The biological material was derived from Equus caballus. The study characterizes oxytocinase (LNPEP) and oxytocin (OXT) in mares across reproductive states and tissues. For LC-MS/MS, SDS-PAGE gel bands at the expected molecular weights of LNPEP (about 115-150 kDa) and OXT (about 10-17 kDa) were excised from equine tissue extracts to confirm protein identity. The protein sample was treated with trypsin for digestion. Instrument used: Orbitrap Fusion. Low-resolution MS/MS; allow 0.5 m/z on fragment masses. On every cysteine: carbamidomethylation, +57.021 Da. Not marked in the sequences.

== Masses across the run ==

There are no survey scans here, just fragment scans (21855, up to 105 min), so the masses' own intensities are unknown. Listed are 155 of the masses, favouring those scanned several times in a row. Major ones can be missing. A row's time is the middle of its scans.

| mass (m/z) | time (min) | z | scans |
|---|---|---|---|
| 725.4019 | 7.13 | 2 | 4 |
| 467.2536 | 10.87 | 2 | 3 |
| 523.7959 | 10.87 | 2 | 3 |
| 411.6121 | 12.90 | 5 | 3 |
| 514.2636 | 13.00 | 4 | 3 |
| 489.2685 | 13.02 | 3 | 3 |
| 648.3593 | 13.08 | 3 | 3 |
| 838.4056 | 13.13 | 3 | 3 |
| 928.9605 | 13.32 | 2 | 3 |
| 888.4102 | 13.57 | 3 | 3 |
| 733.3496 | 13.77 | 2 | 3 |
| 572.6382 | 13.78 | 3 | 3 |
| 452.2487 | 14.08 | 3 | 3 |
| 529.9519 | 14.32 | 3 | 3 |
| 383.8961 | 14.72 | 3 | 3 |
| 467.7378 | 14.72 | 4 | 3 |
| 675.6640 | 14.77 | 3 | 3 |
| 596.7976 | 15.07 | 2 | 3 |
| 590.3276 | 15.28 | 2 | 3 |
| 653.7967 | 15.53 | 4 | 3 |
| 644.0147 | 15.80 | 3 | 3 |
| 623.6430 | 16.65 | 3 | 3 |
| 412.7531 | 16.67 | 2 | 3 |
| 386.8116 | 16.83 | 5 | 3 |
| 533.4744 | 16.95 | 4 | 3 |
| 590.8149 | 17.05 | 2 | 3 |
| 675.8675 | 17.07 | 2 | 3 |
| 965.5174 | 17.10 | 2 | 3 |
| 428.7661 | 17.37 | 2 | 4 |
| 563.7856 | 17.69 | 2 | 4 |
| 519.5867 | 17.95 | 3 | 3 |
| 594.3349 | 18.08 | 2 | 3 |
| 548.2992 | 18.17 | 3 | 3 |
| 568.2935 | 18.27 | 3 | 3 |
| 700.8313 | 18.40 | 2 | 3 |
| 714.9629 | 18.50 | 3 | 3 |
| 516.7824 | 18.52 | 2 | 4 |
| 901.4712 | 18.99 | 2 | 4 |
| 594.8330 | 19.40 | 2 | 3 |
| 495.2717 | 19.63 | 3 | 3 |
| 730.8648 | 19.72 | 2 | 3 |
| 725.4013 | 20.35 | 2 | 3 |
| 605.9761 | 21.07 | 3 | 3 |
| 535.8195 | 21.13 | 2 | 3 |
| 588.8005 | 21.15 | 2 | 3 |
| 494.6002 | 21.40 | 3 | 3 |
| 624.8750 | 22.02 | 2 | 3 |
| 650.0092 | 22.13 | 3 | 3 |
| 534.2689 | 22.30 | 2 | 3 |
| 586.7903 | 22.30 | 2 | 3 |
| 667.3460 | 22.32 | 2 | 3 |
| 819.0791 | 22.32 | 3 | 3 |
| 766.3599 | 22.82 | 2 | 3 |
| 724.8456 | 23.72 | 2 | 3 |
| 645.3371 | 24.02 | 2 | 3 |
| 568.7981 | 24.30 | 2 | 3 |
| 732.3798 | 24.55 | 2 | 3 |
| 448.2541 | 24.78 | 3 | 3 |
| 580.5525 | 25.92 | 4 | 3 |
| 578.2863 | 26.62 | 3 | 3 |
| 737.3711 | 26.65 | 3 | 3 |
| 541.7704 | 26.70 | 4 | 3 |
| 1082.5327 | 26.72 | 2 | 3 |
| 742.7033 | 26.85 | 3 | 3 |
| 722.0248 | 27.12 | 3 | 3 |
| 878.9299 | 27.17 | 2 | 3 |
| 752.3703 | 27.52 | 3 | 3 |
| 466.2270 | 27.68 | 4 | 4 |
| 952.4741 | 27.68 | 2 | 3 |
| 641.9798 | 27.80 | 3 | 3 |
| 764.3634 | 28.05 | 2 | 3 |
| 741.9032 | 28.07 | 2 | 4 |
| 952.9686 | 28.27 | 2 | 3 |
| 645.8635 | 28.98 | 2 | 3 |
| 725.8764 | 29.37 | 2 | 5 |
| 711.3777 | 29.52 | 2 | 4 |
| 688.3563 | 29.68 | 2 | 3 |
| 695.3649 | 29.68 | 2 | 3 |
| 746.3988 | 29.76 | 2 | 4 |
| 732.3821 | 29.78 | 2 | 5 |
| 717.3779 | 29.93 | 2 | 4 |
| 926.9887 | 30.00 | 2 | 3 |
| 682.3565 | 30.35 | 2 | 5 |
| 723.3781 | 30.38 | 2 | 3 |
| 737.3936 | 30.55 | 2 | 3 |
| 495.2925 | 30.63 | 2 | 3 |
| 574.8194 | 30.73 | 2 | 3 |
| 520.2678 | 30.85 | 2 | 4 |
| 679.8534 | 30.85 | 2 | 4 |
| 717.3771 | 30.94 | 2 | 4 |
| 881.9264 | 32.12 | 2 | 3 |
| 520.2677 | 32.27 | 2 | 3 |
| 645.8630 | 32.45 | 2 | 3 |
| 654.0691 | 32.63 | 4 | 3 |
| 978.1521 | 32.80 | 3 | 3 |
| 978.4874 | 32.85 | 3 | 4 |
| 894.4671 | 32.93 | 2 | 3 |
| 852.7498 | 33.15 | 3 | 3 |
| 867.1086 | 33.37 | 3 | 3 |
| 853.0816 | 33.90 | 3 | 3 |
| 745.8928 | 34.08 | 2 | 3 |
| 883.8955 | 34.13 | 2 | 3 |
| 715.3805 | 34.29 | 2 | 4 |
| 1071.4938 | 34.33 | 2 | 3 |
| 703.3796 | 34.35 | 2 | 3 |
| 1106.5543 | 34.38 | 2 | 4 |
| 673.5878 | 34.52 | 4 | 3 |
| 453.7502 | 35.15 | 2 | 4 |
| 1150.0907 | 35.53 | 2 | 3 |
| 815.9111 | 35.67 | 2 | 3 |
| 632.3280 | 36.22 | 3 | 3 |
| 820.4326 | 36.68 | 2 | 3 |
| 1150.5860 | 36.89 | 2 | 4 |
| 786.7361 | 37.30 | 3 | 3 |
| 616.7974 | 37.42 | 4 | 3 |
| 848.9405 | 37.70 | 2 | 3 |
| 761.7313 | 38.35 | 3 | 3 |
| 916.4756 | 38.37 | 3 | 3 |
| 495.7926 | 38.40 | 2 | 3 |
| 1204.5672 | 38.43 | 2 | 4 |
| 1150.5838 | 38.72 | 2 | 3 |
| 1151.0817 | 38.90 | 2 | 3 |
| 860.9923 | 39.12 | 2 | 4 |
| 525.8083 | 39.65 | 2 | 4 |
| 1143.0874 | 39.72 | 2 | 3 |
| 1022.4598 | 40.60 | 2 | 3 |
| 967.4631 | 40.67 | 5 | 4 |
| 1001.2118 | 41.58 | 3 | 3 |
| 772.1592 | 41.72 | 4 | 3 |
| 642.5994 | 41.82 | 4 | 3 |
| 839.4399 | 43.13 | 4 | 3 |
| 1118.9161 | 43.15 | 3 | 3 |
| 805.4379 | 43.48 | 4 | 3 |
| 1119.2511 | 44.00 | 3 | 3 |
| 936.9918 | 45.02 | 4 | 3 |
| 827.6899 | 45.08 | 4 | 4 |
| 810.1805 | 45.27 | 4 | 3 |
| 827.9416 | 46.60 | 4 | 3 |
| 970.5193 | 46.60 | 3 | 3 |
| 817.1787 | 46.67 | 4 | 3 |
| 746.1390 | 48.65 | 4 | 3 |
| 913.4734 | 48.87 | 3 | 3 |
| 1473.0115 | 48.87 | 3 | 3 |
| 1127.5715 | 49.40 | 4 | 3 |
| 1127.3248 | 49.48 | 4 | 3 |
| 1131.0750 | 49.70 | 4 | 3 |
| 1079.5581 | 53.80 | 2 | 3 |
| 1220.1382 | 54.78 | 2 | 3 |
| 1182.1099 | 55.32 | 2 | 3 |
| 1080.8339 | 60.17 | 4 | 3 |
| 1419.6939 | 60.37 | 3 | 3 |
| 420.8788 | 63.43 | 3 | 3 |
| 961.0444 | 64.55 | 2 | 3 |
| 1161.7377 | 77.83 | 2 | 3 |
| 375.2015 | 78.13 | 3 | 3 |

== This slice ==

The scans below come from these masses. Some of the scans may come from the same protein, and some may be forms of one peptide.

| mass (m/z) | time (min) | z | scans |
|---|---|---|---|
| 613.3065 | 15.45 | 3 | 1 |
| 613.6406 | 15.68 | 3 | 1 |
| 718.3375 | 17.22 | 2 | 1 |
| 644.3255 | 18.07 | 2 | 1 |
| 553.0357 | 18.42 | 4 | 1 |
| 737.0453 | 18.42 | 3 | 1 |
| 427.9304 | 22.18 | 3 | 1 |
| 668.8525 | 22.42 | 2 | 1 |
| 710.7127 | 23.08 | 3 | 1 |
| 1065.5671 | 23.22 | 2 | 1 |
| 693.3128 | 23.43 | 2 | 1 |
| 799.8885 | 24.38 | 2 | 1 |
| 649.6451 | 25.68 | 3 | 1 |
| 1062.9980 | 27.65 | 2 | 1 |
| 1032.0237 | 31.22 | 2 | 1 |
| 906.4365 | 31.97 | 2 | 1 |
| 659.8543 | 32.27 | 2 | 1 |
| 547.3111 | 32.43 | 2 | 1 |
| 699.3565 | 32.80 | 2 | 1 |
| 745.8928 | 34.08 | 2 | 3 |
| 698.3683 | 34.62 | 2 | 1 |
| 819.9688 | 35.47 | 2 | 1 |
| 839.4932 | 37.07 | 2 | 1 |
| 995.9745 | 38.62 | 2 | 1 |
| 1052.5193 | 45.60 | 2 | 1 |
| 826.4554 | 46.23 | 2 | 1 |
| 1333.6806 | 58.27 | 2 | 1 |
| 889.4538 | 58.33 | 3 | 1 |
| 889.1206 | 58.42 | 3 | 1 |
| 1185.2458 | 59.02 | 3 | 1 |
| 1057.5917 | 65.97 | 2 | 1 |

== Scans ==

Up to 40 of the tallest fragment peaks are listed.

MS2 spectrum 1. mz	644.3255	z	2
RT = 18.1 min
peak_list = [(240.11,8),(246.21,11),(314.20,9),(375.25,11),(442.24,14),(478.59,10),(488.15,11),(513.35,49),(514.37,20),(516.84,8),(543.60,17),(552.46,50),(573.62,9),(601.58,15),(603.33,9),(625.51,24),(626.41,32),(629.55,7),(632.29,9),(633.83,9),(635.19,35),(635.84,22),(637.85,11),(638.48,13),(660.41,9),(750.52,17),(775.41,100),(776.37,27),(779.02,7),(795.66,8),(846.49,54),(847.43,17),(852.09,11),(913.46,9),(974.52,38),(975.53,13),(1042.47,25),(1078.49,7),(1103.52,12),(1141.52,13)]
Fragment assignments: {"775.41": "y7", "846.49": "y8", "552.46": "y10++", "513.35": "b5", "974.52": "y9", "635.19": "precursor-H2O++", "776.37": "y7 isotope", "1042.47": "b10", "514.37": "b5 isotope", "847.43": "y8 isotope", "442.24": "b4", "975.53": "y9 isotope", "1141.52": "b11", "1103.52": "y10", "246.21": "y2", "375.25": "y3", "660.41": "y6", "913.46": "b9", "314.20": "b3", "603.33": "y5"}
Peptide matches:
  ALEQAN[Deamidated]GDLEVK (confident)
Source protein: Keratin, type I cytoskeletal 19 (A0A3Q2L5E0) (or a close relative)

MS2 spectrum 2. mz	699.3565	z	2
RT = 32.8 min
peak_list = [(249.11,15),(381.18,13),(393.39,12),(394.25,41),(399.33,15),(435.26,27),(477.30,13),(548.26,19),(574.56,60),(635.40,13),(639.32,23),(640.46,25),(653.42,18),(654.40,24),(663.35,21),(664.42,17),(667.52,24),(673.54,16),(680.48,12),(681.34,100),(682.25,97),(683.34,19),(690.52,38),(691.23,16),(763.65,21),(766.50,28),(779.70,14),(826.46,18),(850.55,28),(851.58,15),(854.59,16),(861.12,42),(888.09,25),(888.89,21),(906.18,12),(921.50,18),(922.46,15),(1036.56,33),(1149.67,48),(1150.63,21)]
Fragment assignments: {"1149.67": "y10", "690.52": "precursor-H2O++", "1036.56": "y9", "850.55": "y7", "435.26": "y3", "1150.63": "y10 isotope", "548.26": "b5", "921.50": "y8", "851.58": "y7 isotope", "249.11": "b2", "477.30": "b4", "635.40": "b6"}
Peptide matches:
  TM[Oxidation]LDASNTLFLR (confident)
Source protein: Aromatase (CYP19A1, O46512)

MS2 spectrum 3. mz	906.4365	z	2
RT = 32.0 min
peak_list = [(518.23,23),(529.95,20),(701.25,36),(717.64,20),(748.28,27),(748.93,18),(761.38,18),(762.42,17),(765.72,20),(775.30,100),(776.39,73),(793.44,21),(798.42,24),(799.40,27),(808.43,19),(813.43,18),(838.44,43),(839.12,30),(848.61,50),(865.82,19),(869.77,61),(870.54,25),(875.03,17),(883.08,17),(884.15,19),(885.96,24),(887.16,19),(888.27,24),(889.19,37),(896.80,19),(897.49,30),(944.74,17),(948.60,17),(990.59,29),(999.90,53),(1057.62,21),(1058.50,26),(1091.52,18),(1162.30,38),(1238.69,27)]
Fragment assignments: {"848.61": "y14++", "889.19": "y7", "990.59": "y8", "1238.69": "y10", "896.80": "precursor-H2O++", "1091.52": "y9", "761.38": "y6"}
Peptide matches:
  DAEAWFTTKTEELNR with an M+1 precursor (confident)
Source protein: Keratin, type I cytoskeletal 19 (A0A3Q2L5E0) (or a close relative)

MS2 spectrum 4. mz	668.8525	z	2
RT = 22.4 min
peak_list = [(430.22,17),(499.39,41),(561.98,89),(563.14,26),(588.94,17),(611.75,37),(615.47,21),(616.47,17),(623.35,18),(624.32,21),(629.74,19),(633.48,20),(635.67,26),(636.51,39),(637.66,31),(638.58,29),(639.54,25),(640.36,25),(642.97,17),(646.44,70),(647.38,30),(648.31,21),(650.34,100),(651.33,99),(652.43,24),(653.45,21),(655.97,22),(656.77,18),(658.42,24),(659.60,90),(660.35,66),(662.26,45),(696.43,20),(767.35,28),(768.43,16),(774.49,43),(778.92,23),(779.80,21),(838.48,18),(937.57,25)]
Fragment assignments: {"659.60": "precursor-H2O++", "561.98": "y9++", "646.44": "y5", "774.49": "y6", "499.39": "y4", "647.38": "y5 isotope", "937.57": "y7", "838.48": "b7"}
Peptide matches:
  VDNAYKFPNLR (confident)
Source protein: Aldehyde oxidase 1 (F7DBR0)

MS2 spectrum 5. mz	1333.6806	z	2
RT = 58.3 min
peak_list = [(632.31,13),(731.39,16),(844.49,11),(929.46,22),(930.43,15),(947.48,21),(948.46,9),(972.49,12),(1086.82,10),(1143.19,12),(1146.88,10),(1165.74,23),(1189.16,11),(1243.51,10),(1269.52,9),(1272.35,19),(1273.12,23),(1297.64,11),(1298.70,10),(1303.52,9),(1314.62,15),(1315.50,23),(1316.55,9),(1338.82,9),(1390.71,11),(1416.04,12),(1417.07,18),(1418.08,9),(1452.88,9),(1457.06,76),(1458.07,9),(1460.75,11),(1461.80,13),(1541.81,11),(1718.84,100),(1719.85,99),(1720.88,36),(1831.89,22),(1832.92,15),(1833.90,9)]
Fragment assignments: {"1718.84": "y15", "1719.85": "y15 isotope", "929.46": "b9-H2O", "1831.89": "y16", "947.48": "b9", "731.39": "y6", "1832.92": "y16 isotope", "1461.80": "y13", "632.31": "y5", "972.49": "y8", "844.49": "y7", "1390.71": "y12", "948.46": "b9 isotope"}
Peptide matches:
  SLAYTVAQLPCASM[Oxidation]ALQIVWEAAR with an M+1 precursor (fairly confident)
Source protein: Prostaglandin E synthase (PTGES, Q8HZJ2)

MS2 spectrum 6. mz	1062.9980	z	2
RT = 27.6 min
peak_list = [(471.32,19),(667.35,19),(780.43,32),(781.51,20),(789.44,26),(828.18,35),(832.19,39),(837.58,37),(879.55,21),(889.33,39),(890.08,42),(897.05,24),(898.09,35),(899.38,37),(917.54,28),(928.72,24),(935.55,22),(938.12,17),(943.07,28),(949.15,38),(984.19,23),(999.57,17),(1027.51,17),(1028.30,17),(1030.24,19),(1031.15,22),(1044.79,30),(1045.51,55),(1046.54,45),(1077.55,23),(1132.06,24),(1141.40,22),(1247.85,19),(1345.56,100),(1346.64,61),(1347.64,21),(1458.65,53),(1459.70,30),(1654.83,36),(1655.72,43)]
Fragment assignments: {"1345.56": "y13", "1346.64": "y13 isotope", "1458.65": "y14", "1655.72": "y16 isotope", "949.15": "y19++", "837.58": "b9", "1654.83": "y16", "828.18": "y16++", "780.43": "b8", "1459.70": "y14 isotope", "1141.40": "y11", "879.55": "y9", "781.51": "b8 isotope", "471.32": "b5", "667.35": "b7"}
Peptide matches:
  VEGGQPVIGFDM[Oxidation]GGTSTDVSR (fairly confident)
Source protein: 5-oxoprolinase, ATP-hydrolysing (OPLAH, A0A9L0RMX3)

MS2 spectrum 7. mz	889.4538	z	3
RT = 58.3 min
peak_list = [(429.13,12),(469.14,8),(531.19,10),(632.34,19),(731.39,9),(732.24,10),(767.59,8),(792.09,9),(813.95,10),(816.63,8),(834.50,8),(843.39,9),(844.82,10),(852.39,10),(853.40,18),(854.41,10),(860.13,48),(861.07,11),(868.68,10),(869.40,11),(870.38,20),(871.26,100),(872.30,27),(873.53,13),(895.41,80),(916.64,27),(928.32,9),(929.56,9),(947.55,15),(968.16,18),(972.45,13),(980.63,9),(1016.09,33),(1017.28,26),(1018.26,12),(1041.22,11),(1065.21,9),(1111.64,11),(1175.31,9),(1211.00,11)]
Fragment assignments: {"860.13": "y15++", "1016.09": "y18++", "916.64": "y16++", "632.34": "y5", "968.16": "b18++", "947.55": "b9", "972.45": "y8", "1211.00": "b22++", "731.39": "y6", "929.56": "b9-H2O", "1175.31": "b21++", "980.63": "y17++", "834.50": "b8"}
Peptide matches:
  SLAYTVAQLPCASM[Oxidation]ALQIVWEAAR with an M+1 precursor (leaning)
  SLAYTVAQLP[Oxidation]CASMALQIVWEAAR with an M+1 precursor (doubtful)
Source protein: Prostaglandin E synthase (PTGES, Q8HZJ2)

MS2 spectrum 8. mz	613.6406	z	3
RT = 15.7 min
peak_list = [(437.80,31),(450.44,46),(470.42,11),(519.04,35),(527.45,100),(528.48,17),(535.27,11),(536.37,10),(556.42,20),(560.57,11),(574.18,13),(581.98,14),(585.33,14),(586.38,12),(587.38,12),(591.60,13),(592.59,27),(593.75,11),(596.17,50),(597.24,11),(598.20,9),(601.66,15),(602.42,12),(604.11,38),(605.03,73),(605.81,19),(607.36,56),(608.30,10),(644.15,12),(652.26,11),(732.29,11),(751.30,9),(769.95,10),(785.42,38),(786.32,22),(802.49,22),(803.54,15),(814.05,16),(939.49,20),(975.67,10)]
Fragment assignments: {"527.45": "y11++", "607.36": "precursor-H2O+++", "596.17": "b11++", "450.44": "y9++", "519.04": "b9++", "802.49": "y8", "939.49": "b8", "535.27": "y5", "652.26": "b12++"}
Peptide matches:
  LREEQEPGPPGLADSSR with an M+1 precursor (fairly confident)
Source protein: Solute carrier family 52, riboflavin transporter, member 3 (SLC52A3, A0A3Q2HDF9)

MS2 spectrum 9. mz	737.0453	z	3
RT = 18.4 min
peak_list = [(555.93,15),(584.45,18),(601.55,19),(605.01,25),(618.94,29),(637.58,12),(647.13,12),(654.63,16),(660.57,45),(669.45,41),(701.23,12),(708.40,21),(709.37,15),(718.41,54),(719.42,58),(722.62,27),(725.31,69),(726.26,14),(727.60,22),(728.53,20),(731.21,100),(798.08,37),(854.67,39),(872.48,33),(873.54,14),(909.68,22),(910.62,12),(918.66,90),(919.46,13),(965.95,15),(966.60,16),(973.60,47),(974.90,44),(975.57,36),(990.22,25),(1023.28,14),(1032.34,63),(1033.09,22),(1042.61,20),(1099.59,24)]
Fragment assignments: {"731.21": "precursor-H2O+++", "918.66": "b16++", "1032.34": "b18++", "973.60": "y8", "974.90": "b17++", "669.45": "y12++ or b12++", "854.67": "b15++", "798.08": "b14++", "872.48": "b7 or y7", "618.94": "b11++", "990.22": "y17++", "1099.59": "b10", "909.68": "b16-H2O++", "1042.61": "b9", "584.45": "y10++", "555.93": "y9++", "1023.28": "b18-H2O++"}
Peptide matches:
  TEELNREVAGHTEQLQINK (confident)
Source protein: Keratin, type I cytoskeletal 19 (A0A3Q2L5E0) (or a close relative)

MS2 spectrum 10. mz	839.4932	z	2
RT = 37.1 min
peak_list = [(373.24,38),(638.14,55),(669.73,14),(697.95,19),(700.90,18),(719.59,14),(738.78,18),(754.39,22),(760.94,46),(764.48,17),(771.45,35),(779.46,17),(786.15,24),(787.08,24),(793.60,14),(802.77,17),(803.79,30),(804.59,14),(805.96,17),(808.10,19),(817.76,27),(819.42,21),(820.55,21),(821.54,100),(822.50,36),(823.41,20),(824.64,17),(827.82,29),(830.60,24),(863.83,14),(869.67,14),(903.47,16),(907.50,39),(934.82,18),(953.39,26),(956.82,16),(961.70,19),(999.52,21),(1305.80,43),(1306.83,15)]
Fragment assignments: {"1305.80": "b13", "907.50": "b9", "373.24": "y3", "771.45": "y7", "830.60": "precursor-H2O++", "754.39": "y7-NH3 or y14++", "999.52": "y9", "697.95": "y13++", "1306.83": "b13 isotope"}
Peptide matches:
  GLLGPLKLDSPLTPEK (fairly confident)
Source protein: Aldehyde oxidase 1 (F7DBR0)

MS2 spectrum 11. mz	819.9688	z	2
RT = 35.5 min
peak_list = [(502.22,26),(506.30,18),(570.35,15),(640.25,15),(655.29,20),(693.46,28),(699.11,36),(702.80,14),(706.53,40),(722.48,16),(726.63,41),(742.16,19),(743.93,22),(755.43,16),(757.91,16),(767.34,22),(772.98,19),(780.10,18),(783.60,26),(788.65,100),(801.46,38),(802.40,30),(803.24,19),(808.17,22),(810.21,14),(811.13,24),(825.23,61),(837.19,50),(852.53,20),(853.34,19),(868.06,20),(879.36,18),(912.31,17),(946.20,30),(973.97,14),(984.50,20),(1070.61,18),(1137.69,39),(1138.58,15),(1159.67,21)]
Fragment assignments: {"1137.69": "b10", "699.11": "y12++", "502.22": "y4", "811.13": "precursor-H2O++", "984.50": "y8", "655.29": "b6", "879.36": "b8-NH3", "755.43": "y13++", "1138.58": "b10 isotope"}
Peptide matches:
  EILAEVIQKLPEEK (fairly confident)
Source protein: Aldehyde oxidase 1 (F7DBR0)

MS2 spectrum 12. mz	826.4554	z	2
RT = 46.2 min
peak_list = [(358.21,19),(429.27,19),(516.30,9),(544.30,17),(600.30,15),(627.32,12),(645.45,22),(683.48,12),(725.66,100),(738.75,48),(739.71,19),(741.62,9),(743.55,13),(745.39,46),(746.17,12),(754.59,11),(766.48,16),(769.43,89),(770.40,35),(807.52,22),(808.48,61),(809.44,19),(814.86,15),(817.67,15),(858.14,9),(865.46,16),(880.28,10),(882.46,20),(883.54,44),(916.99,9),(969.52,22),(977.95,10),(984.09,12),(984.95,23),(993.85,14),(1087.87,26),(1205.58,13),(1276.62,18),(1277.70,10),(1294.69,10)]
Fragment assignments: {"769.43": "y8", "883.54": "b8", "969.52": "y10", "882.46": "y9", "358.21": "y4", "429.27": "y5", "1276.62": "b12-H2O", "865.46": "b8-H2O or y9-NH3", "817.67": "precursor-H2O++", "1205.58": "b11-H2O", "683.48": "b6", "1277.70": "b12-H2O isotope", "1294.69": "b12"}
Peptide matches:
  LILDEVSLPGWAPGGK (fairly confident)
Source protein: Aldehyde oxidase 1 (F7DBR0)

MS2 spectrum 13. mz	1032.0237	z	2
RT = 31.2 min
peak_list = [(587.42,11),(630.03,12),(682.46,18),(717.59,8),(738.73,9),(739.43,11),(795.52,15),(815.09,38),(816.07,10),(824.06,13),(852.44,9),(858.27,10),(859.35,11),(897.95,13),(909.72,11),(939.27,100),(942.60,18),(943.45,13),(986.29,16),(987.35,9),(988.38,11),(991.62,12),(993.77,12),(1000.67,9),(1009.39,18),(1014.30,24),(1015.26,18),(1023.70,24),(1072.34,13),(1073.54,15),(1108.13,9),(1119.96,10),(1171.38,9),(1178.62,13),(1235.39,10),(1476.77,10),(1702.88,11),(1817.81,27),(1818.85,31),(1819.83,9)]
Fragment assignments: {"939.27": "y15++", "815.09": "b7 or y13-H2O++", "1818.85": "b15 isotope", "1817.81": "b15", "795.52": "b13++", "824.06": "y13++", "1072.34": "b9", "991.62": "y8", "909.72": "b15++", "1702.88": "b14", "587.42": "y5", "1476.77": "b12", "1235.39": "b10"}
Peptide matches:
  ADTERQNQEYQLLLDVK (confident)
Source protein: Keratin, type I cytoskeletal 19 (A0A3Q2L5E0) (or a close relative)

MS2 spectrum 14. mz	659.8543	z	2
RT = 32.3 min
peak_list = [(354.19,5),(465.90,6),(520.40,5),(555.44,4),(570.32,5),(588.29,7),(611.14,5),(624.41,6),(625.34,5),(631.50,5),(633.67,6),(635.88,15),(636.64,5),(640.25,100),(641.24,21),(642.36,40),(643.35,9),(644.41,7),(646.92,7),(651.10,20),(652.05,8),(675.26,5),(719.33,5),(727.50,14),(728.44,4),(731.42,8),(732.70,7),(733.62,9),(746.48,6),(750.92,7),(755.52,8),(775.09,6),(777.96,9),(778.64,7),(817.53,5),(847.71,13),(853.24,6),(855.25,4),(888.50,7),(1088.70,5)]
Fragment assignments: {"651.10": "precursor-H2O++", "727.50": "b8-H2O", "888.50": "y8", "746.48": "y6", "817.53": "y7", "1088.70": "y10", "675.26": "y5", "555.44": "b6-H2O"}
Peptide matches:
  TESIAAATQWIK (fairly confident)
Source protein: a variant or close relative of Retinol dehydrogenase 16 (LOC100049926, F6TI41)

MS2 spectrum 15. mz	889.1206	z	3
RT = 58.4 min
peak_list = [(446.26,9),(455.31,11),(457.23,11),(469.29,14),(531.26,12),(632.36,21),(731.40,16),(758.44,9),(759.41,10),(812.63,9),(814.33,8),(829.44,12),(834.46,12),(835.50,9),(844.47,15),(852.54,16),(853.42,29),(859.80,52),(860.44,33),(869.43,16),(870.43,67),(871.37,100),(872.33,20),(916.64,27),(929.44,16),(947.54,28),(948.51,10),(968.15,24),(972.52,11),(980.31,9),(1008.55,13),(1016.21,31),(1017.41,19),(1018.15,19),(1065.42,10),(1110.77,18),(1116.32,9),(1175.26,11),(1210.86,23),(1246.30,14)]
Fragment assignments: {"859.80": "y15++", "1016.21": "y18++", "947.54": "b9", "916.64": "y16++", "968.15": "b18++", "1210.86": "b22++", "632.36": "y5", "1110.77": "b20++", "929.44": "b9-H2O", "731.40": "y6", "844.47": "y7", "1246.30": "b23++", "1008.55": "b19-H2O++", "834.46": "b8", "1175.26": "b21++", "972.52": "y8", "1065.42": "y19++", "948.51": "b9 isotope", "1116.32": "y20++", "446.26": "y4"}
Peptide matches:
  SLAYTVAQLPCASM[Oxidation]ALQIVWEAAR (fairly confident)
Source protein: Prostaglandin E synthase (PTGES, Q8HZJ2)

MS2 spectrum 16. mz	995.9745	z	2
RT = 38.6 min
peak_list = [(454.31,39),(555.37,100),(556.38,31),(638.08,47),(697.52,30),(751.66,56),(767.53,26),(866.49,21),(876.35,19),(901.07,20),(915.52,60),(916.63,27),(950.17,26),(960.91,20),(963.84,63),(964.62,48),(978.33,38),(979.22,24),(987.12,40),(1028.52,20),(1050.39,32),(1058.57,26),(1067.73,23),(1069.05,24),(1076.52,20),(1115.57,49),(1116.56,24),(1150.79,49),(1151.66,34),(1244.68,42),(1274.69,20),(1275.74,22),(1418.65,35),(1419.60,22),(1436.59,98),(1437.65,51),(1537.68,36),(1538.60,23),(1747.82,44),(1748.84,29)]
Fragment assignments: {"555.37": "y5", "1436.59": "b14", "915.52": "y9", "1437.65": "b14 isotope", "1115.57": "y11", "1747.82": "b17", "1244.68": "y12", "987.12": "precursor-H2O++", "454.31": "y4", "1537.68": "b15", "1418.65": "b14-H2O", "556.38": "y5 isotope", "697.52": "y7", "1748.84": "b17 isotope", "916.63": "y9 isotope", "1058.57": "b10-H2O", "1116.56": "y11 isotope", "1538.60": "b15 isotope", "1419.60": "b14-H2O isotope", "1076.52": "b10", "1028.52": "y10", "876.35": "b8"}
Peptide matches:
  GTDECAIESIAM[Oxidation]AATPIPK (confident)
Source protein: Dipeptidyl peptidase 1 (CTSC, A0A3Q2LHV6)

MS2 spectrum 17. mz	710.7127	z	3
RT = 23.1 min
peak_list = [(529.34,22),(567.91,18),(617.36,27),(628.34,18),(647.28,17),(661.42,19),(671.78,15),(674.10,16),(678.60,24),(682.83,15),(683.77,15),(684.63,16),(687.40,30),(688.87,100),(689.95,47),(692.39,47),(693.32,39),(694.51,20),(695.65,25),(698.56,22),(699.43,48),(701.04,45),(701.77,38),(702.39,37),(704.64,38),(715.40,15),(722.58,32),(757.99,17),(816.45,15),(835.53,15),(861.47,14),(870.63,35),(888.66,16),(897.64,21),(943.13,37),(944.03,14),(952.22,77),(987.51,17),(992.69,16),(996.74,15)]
Fragment assignments: {"952.22": "y18++", "943.13": "b18++", "870.63": "y17++", "722.58": "y14++", "687.40": "b6", "617.36": "y12++", "529.34": "y5", "897.64": "b8", "567.91": "y11++", "628.34": "y6", "757.99": "y15++", "987.51": "y10", "992.69": "b19++", "674.10": "y13++", "715.40": "y7", "996.74": "b9", "816.45": "y8"}
Peptide matches:
  VKYPQAPIVM[Oxidation]GNTSVGPEVK (confident)
Source protein: Aldehyde oxidase 1 (F7DBR0)

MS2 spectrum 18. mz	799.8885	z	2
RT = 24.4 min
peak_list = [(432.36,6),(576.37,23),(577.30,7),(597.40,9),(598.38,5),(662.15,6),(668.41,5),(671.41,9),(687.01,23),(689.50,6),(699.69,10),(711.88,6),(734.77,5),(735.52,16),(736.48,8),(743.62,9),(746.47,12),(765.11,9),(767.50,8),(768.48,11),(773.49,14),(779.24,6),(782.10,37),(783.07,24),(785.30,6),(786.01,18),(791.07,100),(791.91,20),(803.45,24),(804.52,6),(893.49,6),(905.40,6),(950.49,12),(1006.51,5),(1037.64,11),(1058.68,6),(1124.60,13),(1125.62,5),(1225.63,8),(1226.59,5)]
Fragment assignments: {"791.07": "precursor-H2O++", "803.45": "y9", "576.37": "y6", "1124.60": "y12", "950.49": "y10", "746.47": "y8", "1037.64": "y11", "671.41": "y7-H2O", "1225.63": "y13", "577.30": "y6 isotope", "689.50": "y7", "779.24": "b8-NH3", "432.36": "y4", "893.49": "b10-NH3", "804.52": "y9 isotope", "1125.62": "y12 isotope", "1006.51": "b11-NH3", "1226.59": "y13 isotope"}
Peptide matches:
  QSSATSSFGGLGSGSLR (confident)
Source protein: Keratin, type I cytoskeletal 19 (A0A3Q2L5E0) (or a close relative)

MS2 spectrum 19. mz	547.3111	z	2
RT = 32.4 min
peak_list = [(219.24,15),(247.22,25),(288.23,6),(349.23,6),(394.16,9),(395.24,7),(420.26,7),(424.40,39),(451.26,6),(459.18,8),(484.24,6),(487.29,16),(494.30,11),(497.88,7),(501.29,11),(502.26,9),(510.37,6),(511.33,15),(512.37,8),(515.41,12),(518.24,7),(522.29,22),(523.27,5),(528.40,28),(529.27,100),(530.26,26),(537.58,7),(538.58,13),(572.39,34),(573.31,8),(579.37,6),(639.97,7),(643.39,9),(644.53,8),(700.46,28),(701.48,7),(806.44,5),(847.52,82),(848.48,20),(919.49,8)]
Fragment assignments: {"847.52": "y9", "424.40": "y9++", "572.39": "y6", "700.46": "y8", "247.22": "b2", "522.29": "b5", "848.48": "y9 isotope", "219.24": "a2", "538.58": "precursor-H2O++", "515.41": "y5", "494.30": "a5", "394.16": "b3", "643.39": "y7", "919.49": "b10", "573.31": "y6 isotope", "701.48": "y8 isotope", "497.88": "y10++", "288.23": "y2", "579.37": "b6", "451.26": "b4", "523.27": "b5 isotope", "806.44": "b9"}
Peptide matches:
  VFFGAGGGIIR (confident)
Source protein: Aldehyde oxidase 1 (F7DBR0)

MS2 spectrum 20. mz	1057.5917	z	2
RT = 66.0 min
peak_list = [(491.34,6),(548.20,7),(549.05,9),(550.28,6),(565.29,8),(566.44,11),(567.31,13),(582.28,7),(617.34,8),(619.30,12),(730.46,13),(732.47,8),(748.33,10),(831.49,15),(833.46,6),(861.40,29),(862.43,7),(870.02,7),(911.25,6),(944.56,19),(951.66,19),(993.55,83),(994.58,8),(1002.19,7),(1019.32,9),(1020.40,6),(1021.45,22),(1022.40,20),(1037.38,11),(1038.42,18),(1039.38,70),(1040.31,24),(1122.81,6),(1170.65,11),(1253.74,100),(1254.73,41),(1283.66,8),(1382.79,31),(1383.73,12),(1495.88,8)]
Fragment assignments: {"1253.74": "y11", "1254.73": "y11 isotope", "1382.79": "y12", "861.40": "b7", "944.56": "y8", "951.66": "y16++", "831.49": "y7", "730.46": "y6", "1383.73": "y12 isotope", "619.30": "b5", "1170.65": "b10", "748.33": "y13++", "617.34": "y5", "1495.88": "y13", "732.47": "b6", "1283.66": "b11", "862.43": "b7 isotope", "870.02": "y15++", "833.46": "a7"}
Peptide matches:
  IVYQDLEPVILTIEEAIR (confident)
Source protein: Aldehyde oxidase 1 (F7DBR0)

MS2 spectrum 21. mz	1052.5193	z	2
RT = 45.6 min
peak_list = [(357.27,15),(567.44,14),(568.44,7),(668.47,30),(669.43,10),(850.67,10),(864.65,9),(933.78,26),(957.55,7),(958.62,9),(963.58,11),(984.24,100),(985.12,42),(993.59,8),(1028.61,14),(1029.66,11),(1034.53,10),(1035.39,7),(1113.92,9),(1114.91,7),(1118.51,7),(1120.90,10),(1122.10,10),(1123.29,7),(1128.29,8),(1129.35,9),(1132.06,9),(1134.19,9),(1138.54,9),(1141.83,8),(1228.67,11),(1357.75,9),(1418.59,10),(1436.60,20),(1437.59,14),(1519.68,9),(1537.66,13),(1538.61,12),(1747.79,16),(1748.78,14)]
Compared with scan 16, this peptide measures about 113.09 Da heavier. Recurring here: that scan's b14, b15 and b17. Moved by the same mass: scan 16's y4 to 567.44 (y5 here), y5 to 668.47 (y6 here), y9 to 1028.61 (y10 here), y10 to 1141.83 (y11 here), y11 to 1228.67 (y12 here).
Fragment assignments: {"668.47": "y6", "1436.60": "b14", "1747.79": "b17", "357.27": "y3", "567.44": "y5", "1437.59": "b14 isotope", "1028.61": "y10", "1748.78": "b17 isotope", "1537.66": "b15", "1538.61": "b15 isotope", "1029.66": "y10 isotope", "1228.67": "y12", "963.58": "b9", "1418.59": "b14-H2O", "669.43": "y6 isotope", "1519.68": "b15-H2O", "1357.75": "y13", "1141.83": "y11", "957.55": "y9", "568.44": "y5 isotope"}
Peptide matches:
  GTDECAIESIAM[Oxidation]AATPIPKL (fairly confident)
Source protein: Dipeptidyl peptidase 1 (CTSC, A0A3Q2LHV6)

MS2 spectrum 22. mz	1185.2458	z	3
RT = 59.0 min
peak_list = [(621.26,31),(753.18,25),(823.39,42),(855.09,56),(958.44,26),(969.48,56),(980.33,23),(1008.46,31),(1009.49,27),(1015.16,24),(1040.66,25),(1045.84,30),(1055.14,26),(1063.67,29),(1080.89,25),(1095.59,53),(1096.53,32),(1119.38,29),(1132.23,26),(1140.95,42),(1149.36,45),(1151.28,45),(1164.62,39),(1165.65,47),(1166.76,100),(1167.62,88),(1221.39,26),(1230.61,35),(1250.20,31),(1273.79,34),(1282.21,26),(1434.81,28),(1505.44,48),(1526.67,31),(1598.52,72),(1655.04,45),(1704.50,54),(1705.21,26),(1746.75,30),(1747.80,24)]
Fragment assignments: {"1598.52": "b29++", "855.09": "b15++", "1704.50": "b31++", "1095.59": "y9", "1505.44": "b28++", "1151.28": "b21++", "1655.04": "b30++", "823.39": "y6", "1273.79": "b24++", "1096.53": "y9 isotope", "1008.46": "y8", "1526.67": "y14", "1746.75": "y16", "1221.39": "b23-H2O++ or b23-NH3++", "1747.80": "y16 isotope", "980.33": "y18++"}
Peptide matches:
  DPFNPFELTNHAVLLVGYGTDSASGQDYWIVK (fairly confident)
Source protein: Dipeptidyl peptidase 1 (CTSC, A0A3Q2LHV6)

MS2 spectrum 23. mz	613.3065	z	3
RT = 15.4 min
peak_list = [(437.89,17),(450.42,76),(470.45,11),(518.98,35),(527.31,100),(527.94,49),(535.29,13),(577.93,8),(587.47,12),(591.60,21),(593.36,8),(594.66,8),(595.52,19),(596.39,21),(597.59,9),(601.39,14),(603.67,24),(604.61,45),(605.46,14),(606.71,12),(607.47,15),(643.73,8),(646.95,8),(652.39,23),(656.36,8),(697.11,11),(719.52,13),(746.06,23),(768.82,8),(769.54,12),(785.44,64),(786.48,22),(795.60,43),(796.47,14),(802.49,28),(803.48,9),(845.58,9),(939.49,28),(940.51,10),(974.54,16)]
Fragment assignments: {"527.31": "y11++", "450.42": "y9++", "785.44": "b6", "518.98": "b9++", "802.49": "y8", "939.49": "b8", "652.39": "b12++", "786.48": "b6 isotope", "607.47": "precursor-H2O+++", "535.29": "y5", "470.45": "b8++", "940.51": "b8 isotope", "803.48": "y8 isotope", "646.95": "y13-H2O++", "656.36": "b5"}
Peptide matches:
  LREEQEPGPPGLADSSR (fairly confident)
Source protein: Solute carrier family 52, riboflavin transporter, member 3 (SLC52A3, A0A3Q2HDF9)

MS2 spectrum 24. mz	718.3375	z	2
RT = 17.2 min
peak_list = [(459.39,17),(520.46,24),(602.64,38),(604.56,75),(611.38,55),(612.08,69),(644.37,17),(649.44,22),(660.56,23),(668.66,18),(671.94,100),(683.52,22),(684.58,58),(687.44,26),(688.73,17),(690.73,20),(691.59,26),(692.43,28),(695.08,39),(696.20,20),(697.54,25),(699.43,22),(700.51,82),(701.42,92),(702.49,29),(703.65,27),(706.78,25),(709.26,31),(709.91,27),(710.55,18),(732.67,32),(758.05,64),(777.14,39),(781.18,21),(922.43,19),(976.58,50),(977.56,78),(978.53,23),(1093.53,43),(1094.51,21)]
Fragment assignments: {"611.38": "y10++", "1093.53": "y9", "709.26": "precursor-H2O++", "520.46": "y4", "649.44": "y5", "1094.51": "y9 isotope", "922.43": "y7"}
Peptide matches:
  TLQGNCLENMQK (fairly confident)
Source protein: Aromatase (CYP19A1, O46512)

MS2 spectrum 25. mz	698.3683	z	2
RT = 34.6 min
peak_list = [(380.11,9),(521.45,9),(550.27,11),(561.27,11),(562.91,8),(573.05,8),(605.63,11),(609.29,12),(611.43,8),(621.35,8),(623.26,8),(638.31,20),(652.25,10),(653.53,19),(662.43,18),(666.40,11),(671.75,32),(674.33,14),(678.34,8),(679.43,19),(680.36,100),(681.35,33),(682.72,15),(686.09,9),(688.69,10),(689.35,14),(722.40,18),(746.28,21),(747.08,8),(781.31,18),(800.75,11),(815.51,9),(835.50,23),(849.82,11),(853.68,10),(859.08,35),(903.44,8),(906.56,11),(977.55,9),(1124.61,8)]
Fragment assignments: {"835.50": "y8", "722.40": "y7", "674.33": "b7", "689.35": "precursor-H2O++", "906.56": "y9", "550.27": "y5", "561.27": "b6", "977.55": "y10", "562.91": "y11++", "621.35": "y6", "1124.61": "y11"}
Peptide matches:
  TGIM[Oxidation]AAITAFAANK (confident)
Source protein: Aldehyde oxidase 1 (F7DBR0)

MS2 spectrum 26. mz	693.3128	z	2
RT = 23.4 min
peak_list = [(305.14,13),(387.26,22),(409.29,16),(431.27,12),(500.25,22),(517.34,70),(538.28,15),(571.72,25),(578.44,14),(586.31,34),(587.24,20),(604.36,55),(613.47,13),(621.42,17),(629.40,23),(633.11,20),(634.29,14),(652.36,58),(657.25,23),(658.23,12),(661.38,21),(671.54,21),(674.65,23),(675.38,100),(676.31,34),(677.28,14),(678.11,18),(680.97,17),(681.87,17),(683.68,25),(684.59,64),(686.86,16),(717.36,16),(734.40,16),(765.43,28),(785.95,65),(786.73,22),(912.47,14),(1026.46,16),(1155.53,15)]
Fragment assignments: {"684.59": "precursor-H2O++", "652.36": "y5", "604.36": "b5-NH3", "765.43": "y6", "621.42": "b5", "734.40": "b6", "717.36": "b6-NH3", "1026.46": "y8", "409.29": "y3", "1155.53": "y9", "538.28": "y4", "578.44": "y9++", "912.47": "y7", "305.14": "y2-NH3"}
Peptide matches:
  VMENFINESM[Oxidation]R (confident)
Source protein: Aromatase (CYP19A1, O46512)

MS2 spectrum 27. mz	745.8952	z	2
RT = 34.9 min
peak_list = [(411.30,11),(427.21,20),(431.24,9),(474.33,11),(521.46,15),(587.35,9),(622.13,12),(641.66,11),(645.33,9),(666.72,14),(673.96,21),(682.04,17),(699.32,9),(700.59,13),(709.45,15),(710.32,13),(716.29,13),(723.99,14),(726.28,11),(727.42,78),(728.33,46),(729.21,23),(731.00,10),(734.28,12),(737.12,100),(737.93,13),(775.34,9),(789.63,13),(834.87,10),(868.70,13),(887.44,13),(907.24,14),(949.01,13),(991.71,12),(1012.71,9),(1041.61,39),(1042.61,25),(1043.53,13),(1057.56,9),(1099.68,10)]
Fragment assignments: {"737.12": "precursor-H2O++", "682.04": "y11++", "700.59": "y6", "887.44": "b7-NH3", "991.71": "y8", "474.33": "y4", "645.33": "b5-H2O", "587.35": "y5"}
Peptide matches:
  QNQEYQLLLDVK (fairly confident)
Source protein: Keratin, type I cytoskeletal 19 (A0A3Q2L5E0) (or a close relative)

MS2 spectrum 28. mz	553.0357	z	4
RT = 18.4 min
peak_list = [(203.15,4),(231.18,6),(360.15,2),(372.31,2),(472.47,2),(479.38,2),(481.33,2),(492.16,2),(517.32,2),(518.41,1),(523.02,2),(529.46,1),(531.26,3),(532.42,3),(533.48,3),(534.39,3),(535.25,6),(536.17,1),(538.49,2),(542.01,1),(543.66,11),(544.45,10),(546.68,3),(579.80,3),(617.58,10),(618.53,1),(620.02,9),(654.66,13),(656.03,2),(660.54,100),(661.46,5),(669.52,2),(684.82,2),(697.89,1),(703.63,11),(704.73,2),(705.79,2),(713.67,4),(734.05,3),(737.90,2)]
Fragment assignments: {"703.63": "y18+++", "617.58": "y16+++", "620.02": "y11++", "231.18": "b2", "203.15": "a2", "579.80": "y15+++"}
Peptide matches:
  TEELNREVAGHTEQLQINK (confident)
Source protein: Keratin, type I cytoskeletal 19 (A0A3Q2L5E0) (or a close relative)

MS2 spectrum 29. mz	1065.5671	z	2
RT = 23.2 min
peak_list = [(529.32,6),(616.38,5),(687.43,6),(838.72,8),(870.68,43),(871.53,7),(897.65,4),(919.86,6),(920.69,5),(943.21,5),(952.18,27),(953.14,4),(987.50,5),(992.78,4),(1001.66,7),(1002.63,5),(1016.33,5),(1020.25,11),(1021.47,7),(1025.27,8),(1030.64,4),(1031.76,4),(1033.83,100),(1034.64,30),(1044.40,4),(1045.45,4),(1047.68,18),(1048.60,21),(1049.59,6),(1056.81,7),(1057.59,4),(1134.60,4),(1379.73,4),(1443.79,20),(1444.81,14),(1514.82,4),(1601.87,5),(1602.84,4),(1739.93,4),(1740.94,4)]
Same neutral mass as scan 17, in a different charge state and at about the same time. The peaks in common include that scan's b6, b8, y5, y10, y17++ and y18++.
Fragment assignments: {"870.68": "y17++", "952.18": "y18++", "1443.79": "y14", "1444.81": "y14 isotope", "1056.81": "precursor-H2O++", "529.32": "y5", "687.43": "b6", "987.50": "y10", "616.38": "b5", "1601.87": "b15", "1739.93": "y17", "1514.82": "y15", "1602.84": "b15 isotope", "1134.60": "y11", "897.65": "b8", "1740.94": "y17 isotope"}
Peptide matches:
  VKYPQAPIVM[Oxidation]GNTSVGPEVK (confident)
Source protein: Aldehyde oxidase 1 (F7DBR0)

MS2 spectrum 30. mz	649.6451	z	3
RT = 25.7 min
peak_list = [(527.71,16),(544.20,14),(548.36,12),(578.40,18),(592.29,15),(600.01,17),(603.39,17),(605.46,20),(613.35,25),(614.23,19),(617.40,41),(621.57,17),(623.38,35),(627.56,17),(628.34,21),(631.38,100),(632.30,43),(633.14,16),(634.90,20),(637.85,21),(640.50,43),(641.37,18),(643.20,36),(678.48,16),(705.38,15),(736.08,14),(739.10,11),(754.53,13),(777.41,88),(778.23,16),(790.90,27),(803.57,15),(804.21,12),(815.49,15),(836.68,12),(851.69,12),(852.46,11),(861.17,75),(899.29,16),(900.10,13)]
Fragment assignments: {"861.17": "y14++", "678.48": "b11++", "592.29": "y5", "705.38": "y6", "736.08": "b12++", "754.53": "y12++", "548.36": "b9++"}
Peptide matches:
  LIGRPWNEEM[Oxidation]LDAACR (fairly confident)
Source protein: Aldehyde oxidase 1 (F7DBR0)

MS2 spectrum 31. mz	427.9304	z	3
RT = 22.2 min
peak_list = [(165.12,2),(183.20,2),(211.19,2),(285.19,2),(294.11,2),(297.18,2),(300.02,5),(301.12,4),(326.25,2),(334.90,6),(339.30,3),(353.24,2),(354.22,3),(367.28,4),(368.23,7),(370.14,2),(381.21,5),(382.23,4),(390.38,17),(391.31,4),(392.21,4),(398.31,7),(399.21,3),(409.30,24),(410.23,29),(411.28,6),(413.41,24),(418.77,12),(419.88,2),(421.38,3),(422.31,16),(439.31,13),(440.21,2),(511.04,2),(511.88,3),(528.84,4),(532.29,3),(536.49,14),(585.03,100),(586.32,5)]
Fragment assignments: {"585.03": "y10++", "413.41": "y7-H2O++", "390.38": "y10+++", "536.49": "y9++", "439.31": "b4", "586.32": "y5", "511.88": "b9++", "440.21": "b4 isotope", "211.19": "b2"}
Peptide matches:
  IPLDEKNIVLK (confident)
Source protein: Aromatase (CYP19A1, O46512)

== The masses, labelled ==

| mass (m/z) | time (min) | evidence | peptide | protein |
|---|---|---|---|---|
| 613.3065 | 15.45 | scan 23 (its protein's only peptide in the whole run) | LREEQEPGPPGLADSSR | SLC52A3 (rests on one peptide) |
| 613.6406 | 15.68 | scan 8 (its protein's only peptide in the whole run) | LREEQEPGPPGLADSSR with an M+1 precursor | SLC52A3 (rests on one peptide) |
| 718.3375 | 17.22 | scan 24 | TLQGNCLENMQK | CYP19A1 |
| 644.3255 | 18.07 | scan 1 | ALEQAN[Deamidated]GDLEVK | Keratin, type I cytoskeletal 19 (A0A3Q2L5E0) (or a close relative) |
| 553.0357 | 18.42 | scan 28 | TEELNREVAGHTEQLQINK | Keratin, type I cytoskeletal 19 (A0A3Q2L5E0) (or a close relative) |
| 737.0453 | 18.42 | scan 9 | TEELNREVAGHTEQLQINK | Keratin, type I cytoskeletal 19 (A0A3Q2L5E0) (or a close relative) |
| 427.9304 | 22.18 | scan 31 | IPLDEKNIVLK | CYP19A1 |
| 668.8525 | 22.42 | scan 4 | VDNAYKFPNLR | Aldehyde oxidase 1 (F7DBR0) |
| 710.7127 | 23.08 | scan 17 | VKYPQAPIVM[Oxidation]GNTSVGPEVK | Aldehyde oxidase 1 (F7DBR0) |
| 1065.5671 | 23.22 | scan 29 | VKYPQAPIVM[Oxidation]GNTSVGPEVK | Aldehyde oxidase 1 (F7DBR0) |
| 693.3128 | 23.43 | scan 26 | VMENFINESM[Oxidation]R | CYP19A1 |
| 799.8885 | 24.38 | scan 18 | QSSATSSFGGLGSGSLR | Keratin, type I cytoskeletal 19 (A0A3Q2L5E0) (or a close relative) |
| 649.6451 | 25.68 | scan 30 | LIGRPWNEEM[Oxidation]LDAACR | Aldehyde oxidase 1 (F7DBR0) |
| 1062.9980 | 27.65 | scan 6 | VEGGQPVIGFDM[Oxidation]GGTSTDVSR | OPLAH |
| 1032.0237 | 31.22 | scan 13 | ADTERQNQEYQLLLDVK | Keratin, type I cytoskeletal 19 (A0A3Q2L5E0) (or a close relative) |
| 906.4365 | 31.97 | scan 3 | DAEAWFTTKTEELNR with an M+1 precursor | Keratin, type I cytoskeletal 19 (A0A3Q2L5E0) (or a close relative) |
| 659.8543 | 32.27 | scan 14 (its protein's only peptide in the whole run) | TESIAAATQWIK | a variant or close relative of Retinol dehydrogenase 16 (F6TI41) (rests on one peptide) |
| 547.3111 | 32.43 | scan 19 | VFFGAGGGIIR | Aldehyde oxidase 1 (F7DBR0) |
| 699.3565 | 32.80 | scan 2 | TM[Oxidation]LDASNTLFLR | CYP19A1 |
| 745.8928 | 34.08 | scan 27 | QNQEYQLLLDVK | Keratin, type I cytoskeletal 19 (A0A3Q2L5E0) (or a close relative) |
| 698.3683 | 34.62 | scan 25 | TGIM[Oxidation]AAITAFAANK | Aldehyde oxidase 1 (F7DBR0) |
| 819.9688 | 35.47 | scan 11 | EILAEVIQKLPEEK | Aldehyde oxidase 1 (F7DBR0) |
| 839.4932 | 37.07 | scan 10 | GLLGPLKLDSPLTPEK | Aldehyde oxidase 1 (F7DBR0) |
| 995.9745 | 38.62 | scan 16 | GTDECAIESIAM[Oxidation]AATPIPK | CTSC |
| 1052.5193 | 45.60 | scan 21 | GTDECAIESIAM[Oxidation]AATPIPKL | CTSC |
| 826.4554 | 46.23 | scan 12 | LILDEVSLPGWAPGGK | Aldehyde oxidase 1 (F7DBR0) |
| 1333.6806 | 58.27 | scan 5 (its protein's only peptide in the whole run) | SLAYTVAQLPCASM[Oxidation]ALQIVWEAAR with an M+1 precursor | PTGES (rests on one peptide) |
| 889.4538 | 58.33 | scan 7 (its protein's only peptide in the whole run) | SLAYTVAQLPCASM[Oxidation]ALQIVWEAAR with an M+1 precursor (site uncertain) | PTGES (rests on one peptide) |
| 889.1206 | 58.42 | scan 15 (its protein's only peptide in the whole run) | SLAYTVAQLPCASM[Oxidation]ALQIVWEAAR | PTGES (rests on one peptide) |
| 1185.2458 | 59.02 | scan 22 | DPFNPFELTNHAVLLVGYGTDSASGQDYWIVK | CTSC |
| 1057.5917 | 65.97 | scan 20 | IVYQDLEPVILTIEEAIR | Aldehyde oxidase 1 (F7DBR0) |

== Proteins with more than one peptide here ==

- Scans 1, 3, 9, 13, 18, 27 and 28: 6 peptides of Keratin, type I cytoskeletal 19 (A0A3Q2L5E0). These scans cover residues 8-24, 100-111, 266-293 and 354-370 of its 400 residues.
- Scans 2, 24, 26 and 31: 4 peptides of Aromatase (CYP19A1, O46512). These scans cover residues 194-216, 355-365 and 462-473 of its 503 residues.
- Scans 4, 10, 11, 12, 17, 19, 20, 25, 29 and 30: 9 peptides of Aldehyde oxidase 1 (F7DBR0). These scans cover residues 270-289, 330-343, 460-470, 493-524, 708-725, 827-840, 907-917 and 1296-1311 of its 1339 residues.
- Scans 16, 21 and 22: 3 peptides of Dipeptidyl peptidase 1 (CTSC, A0A3Q2LHV6). These scans cover residues 495-526 and 544-563 of its 563 residues.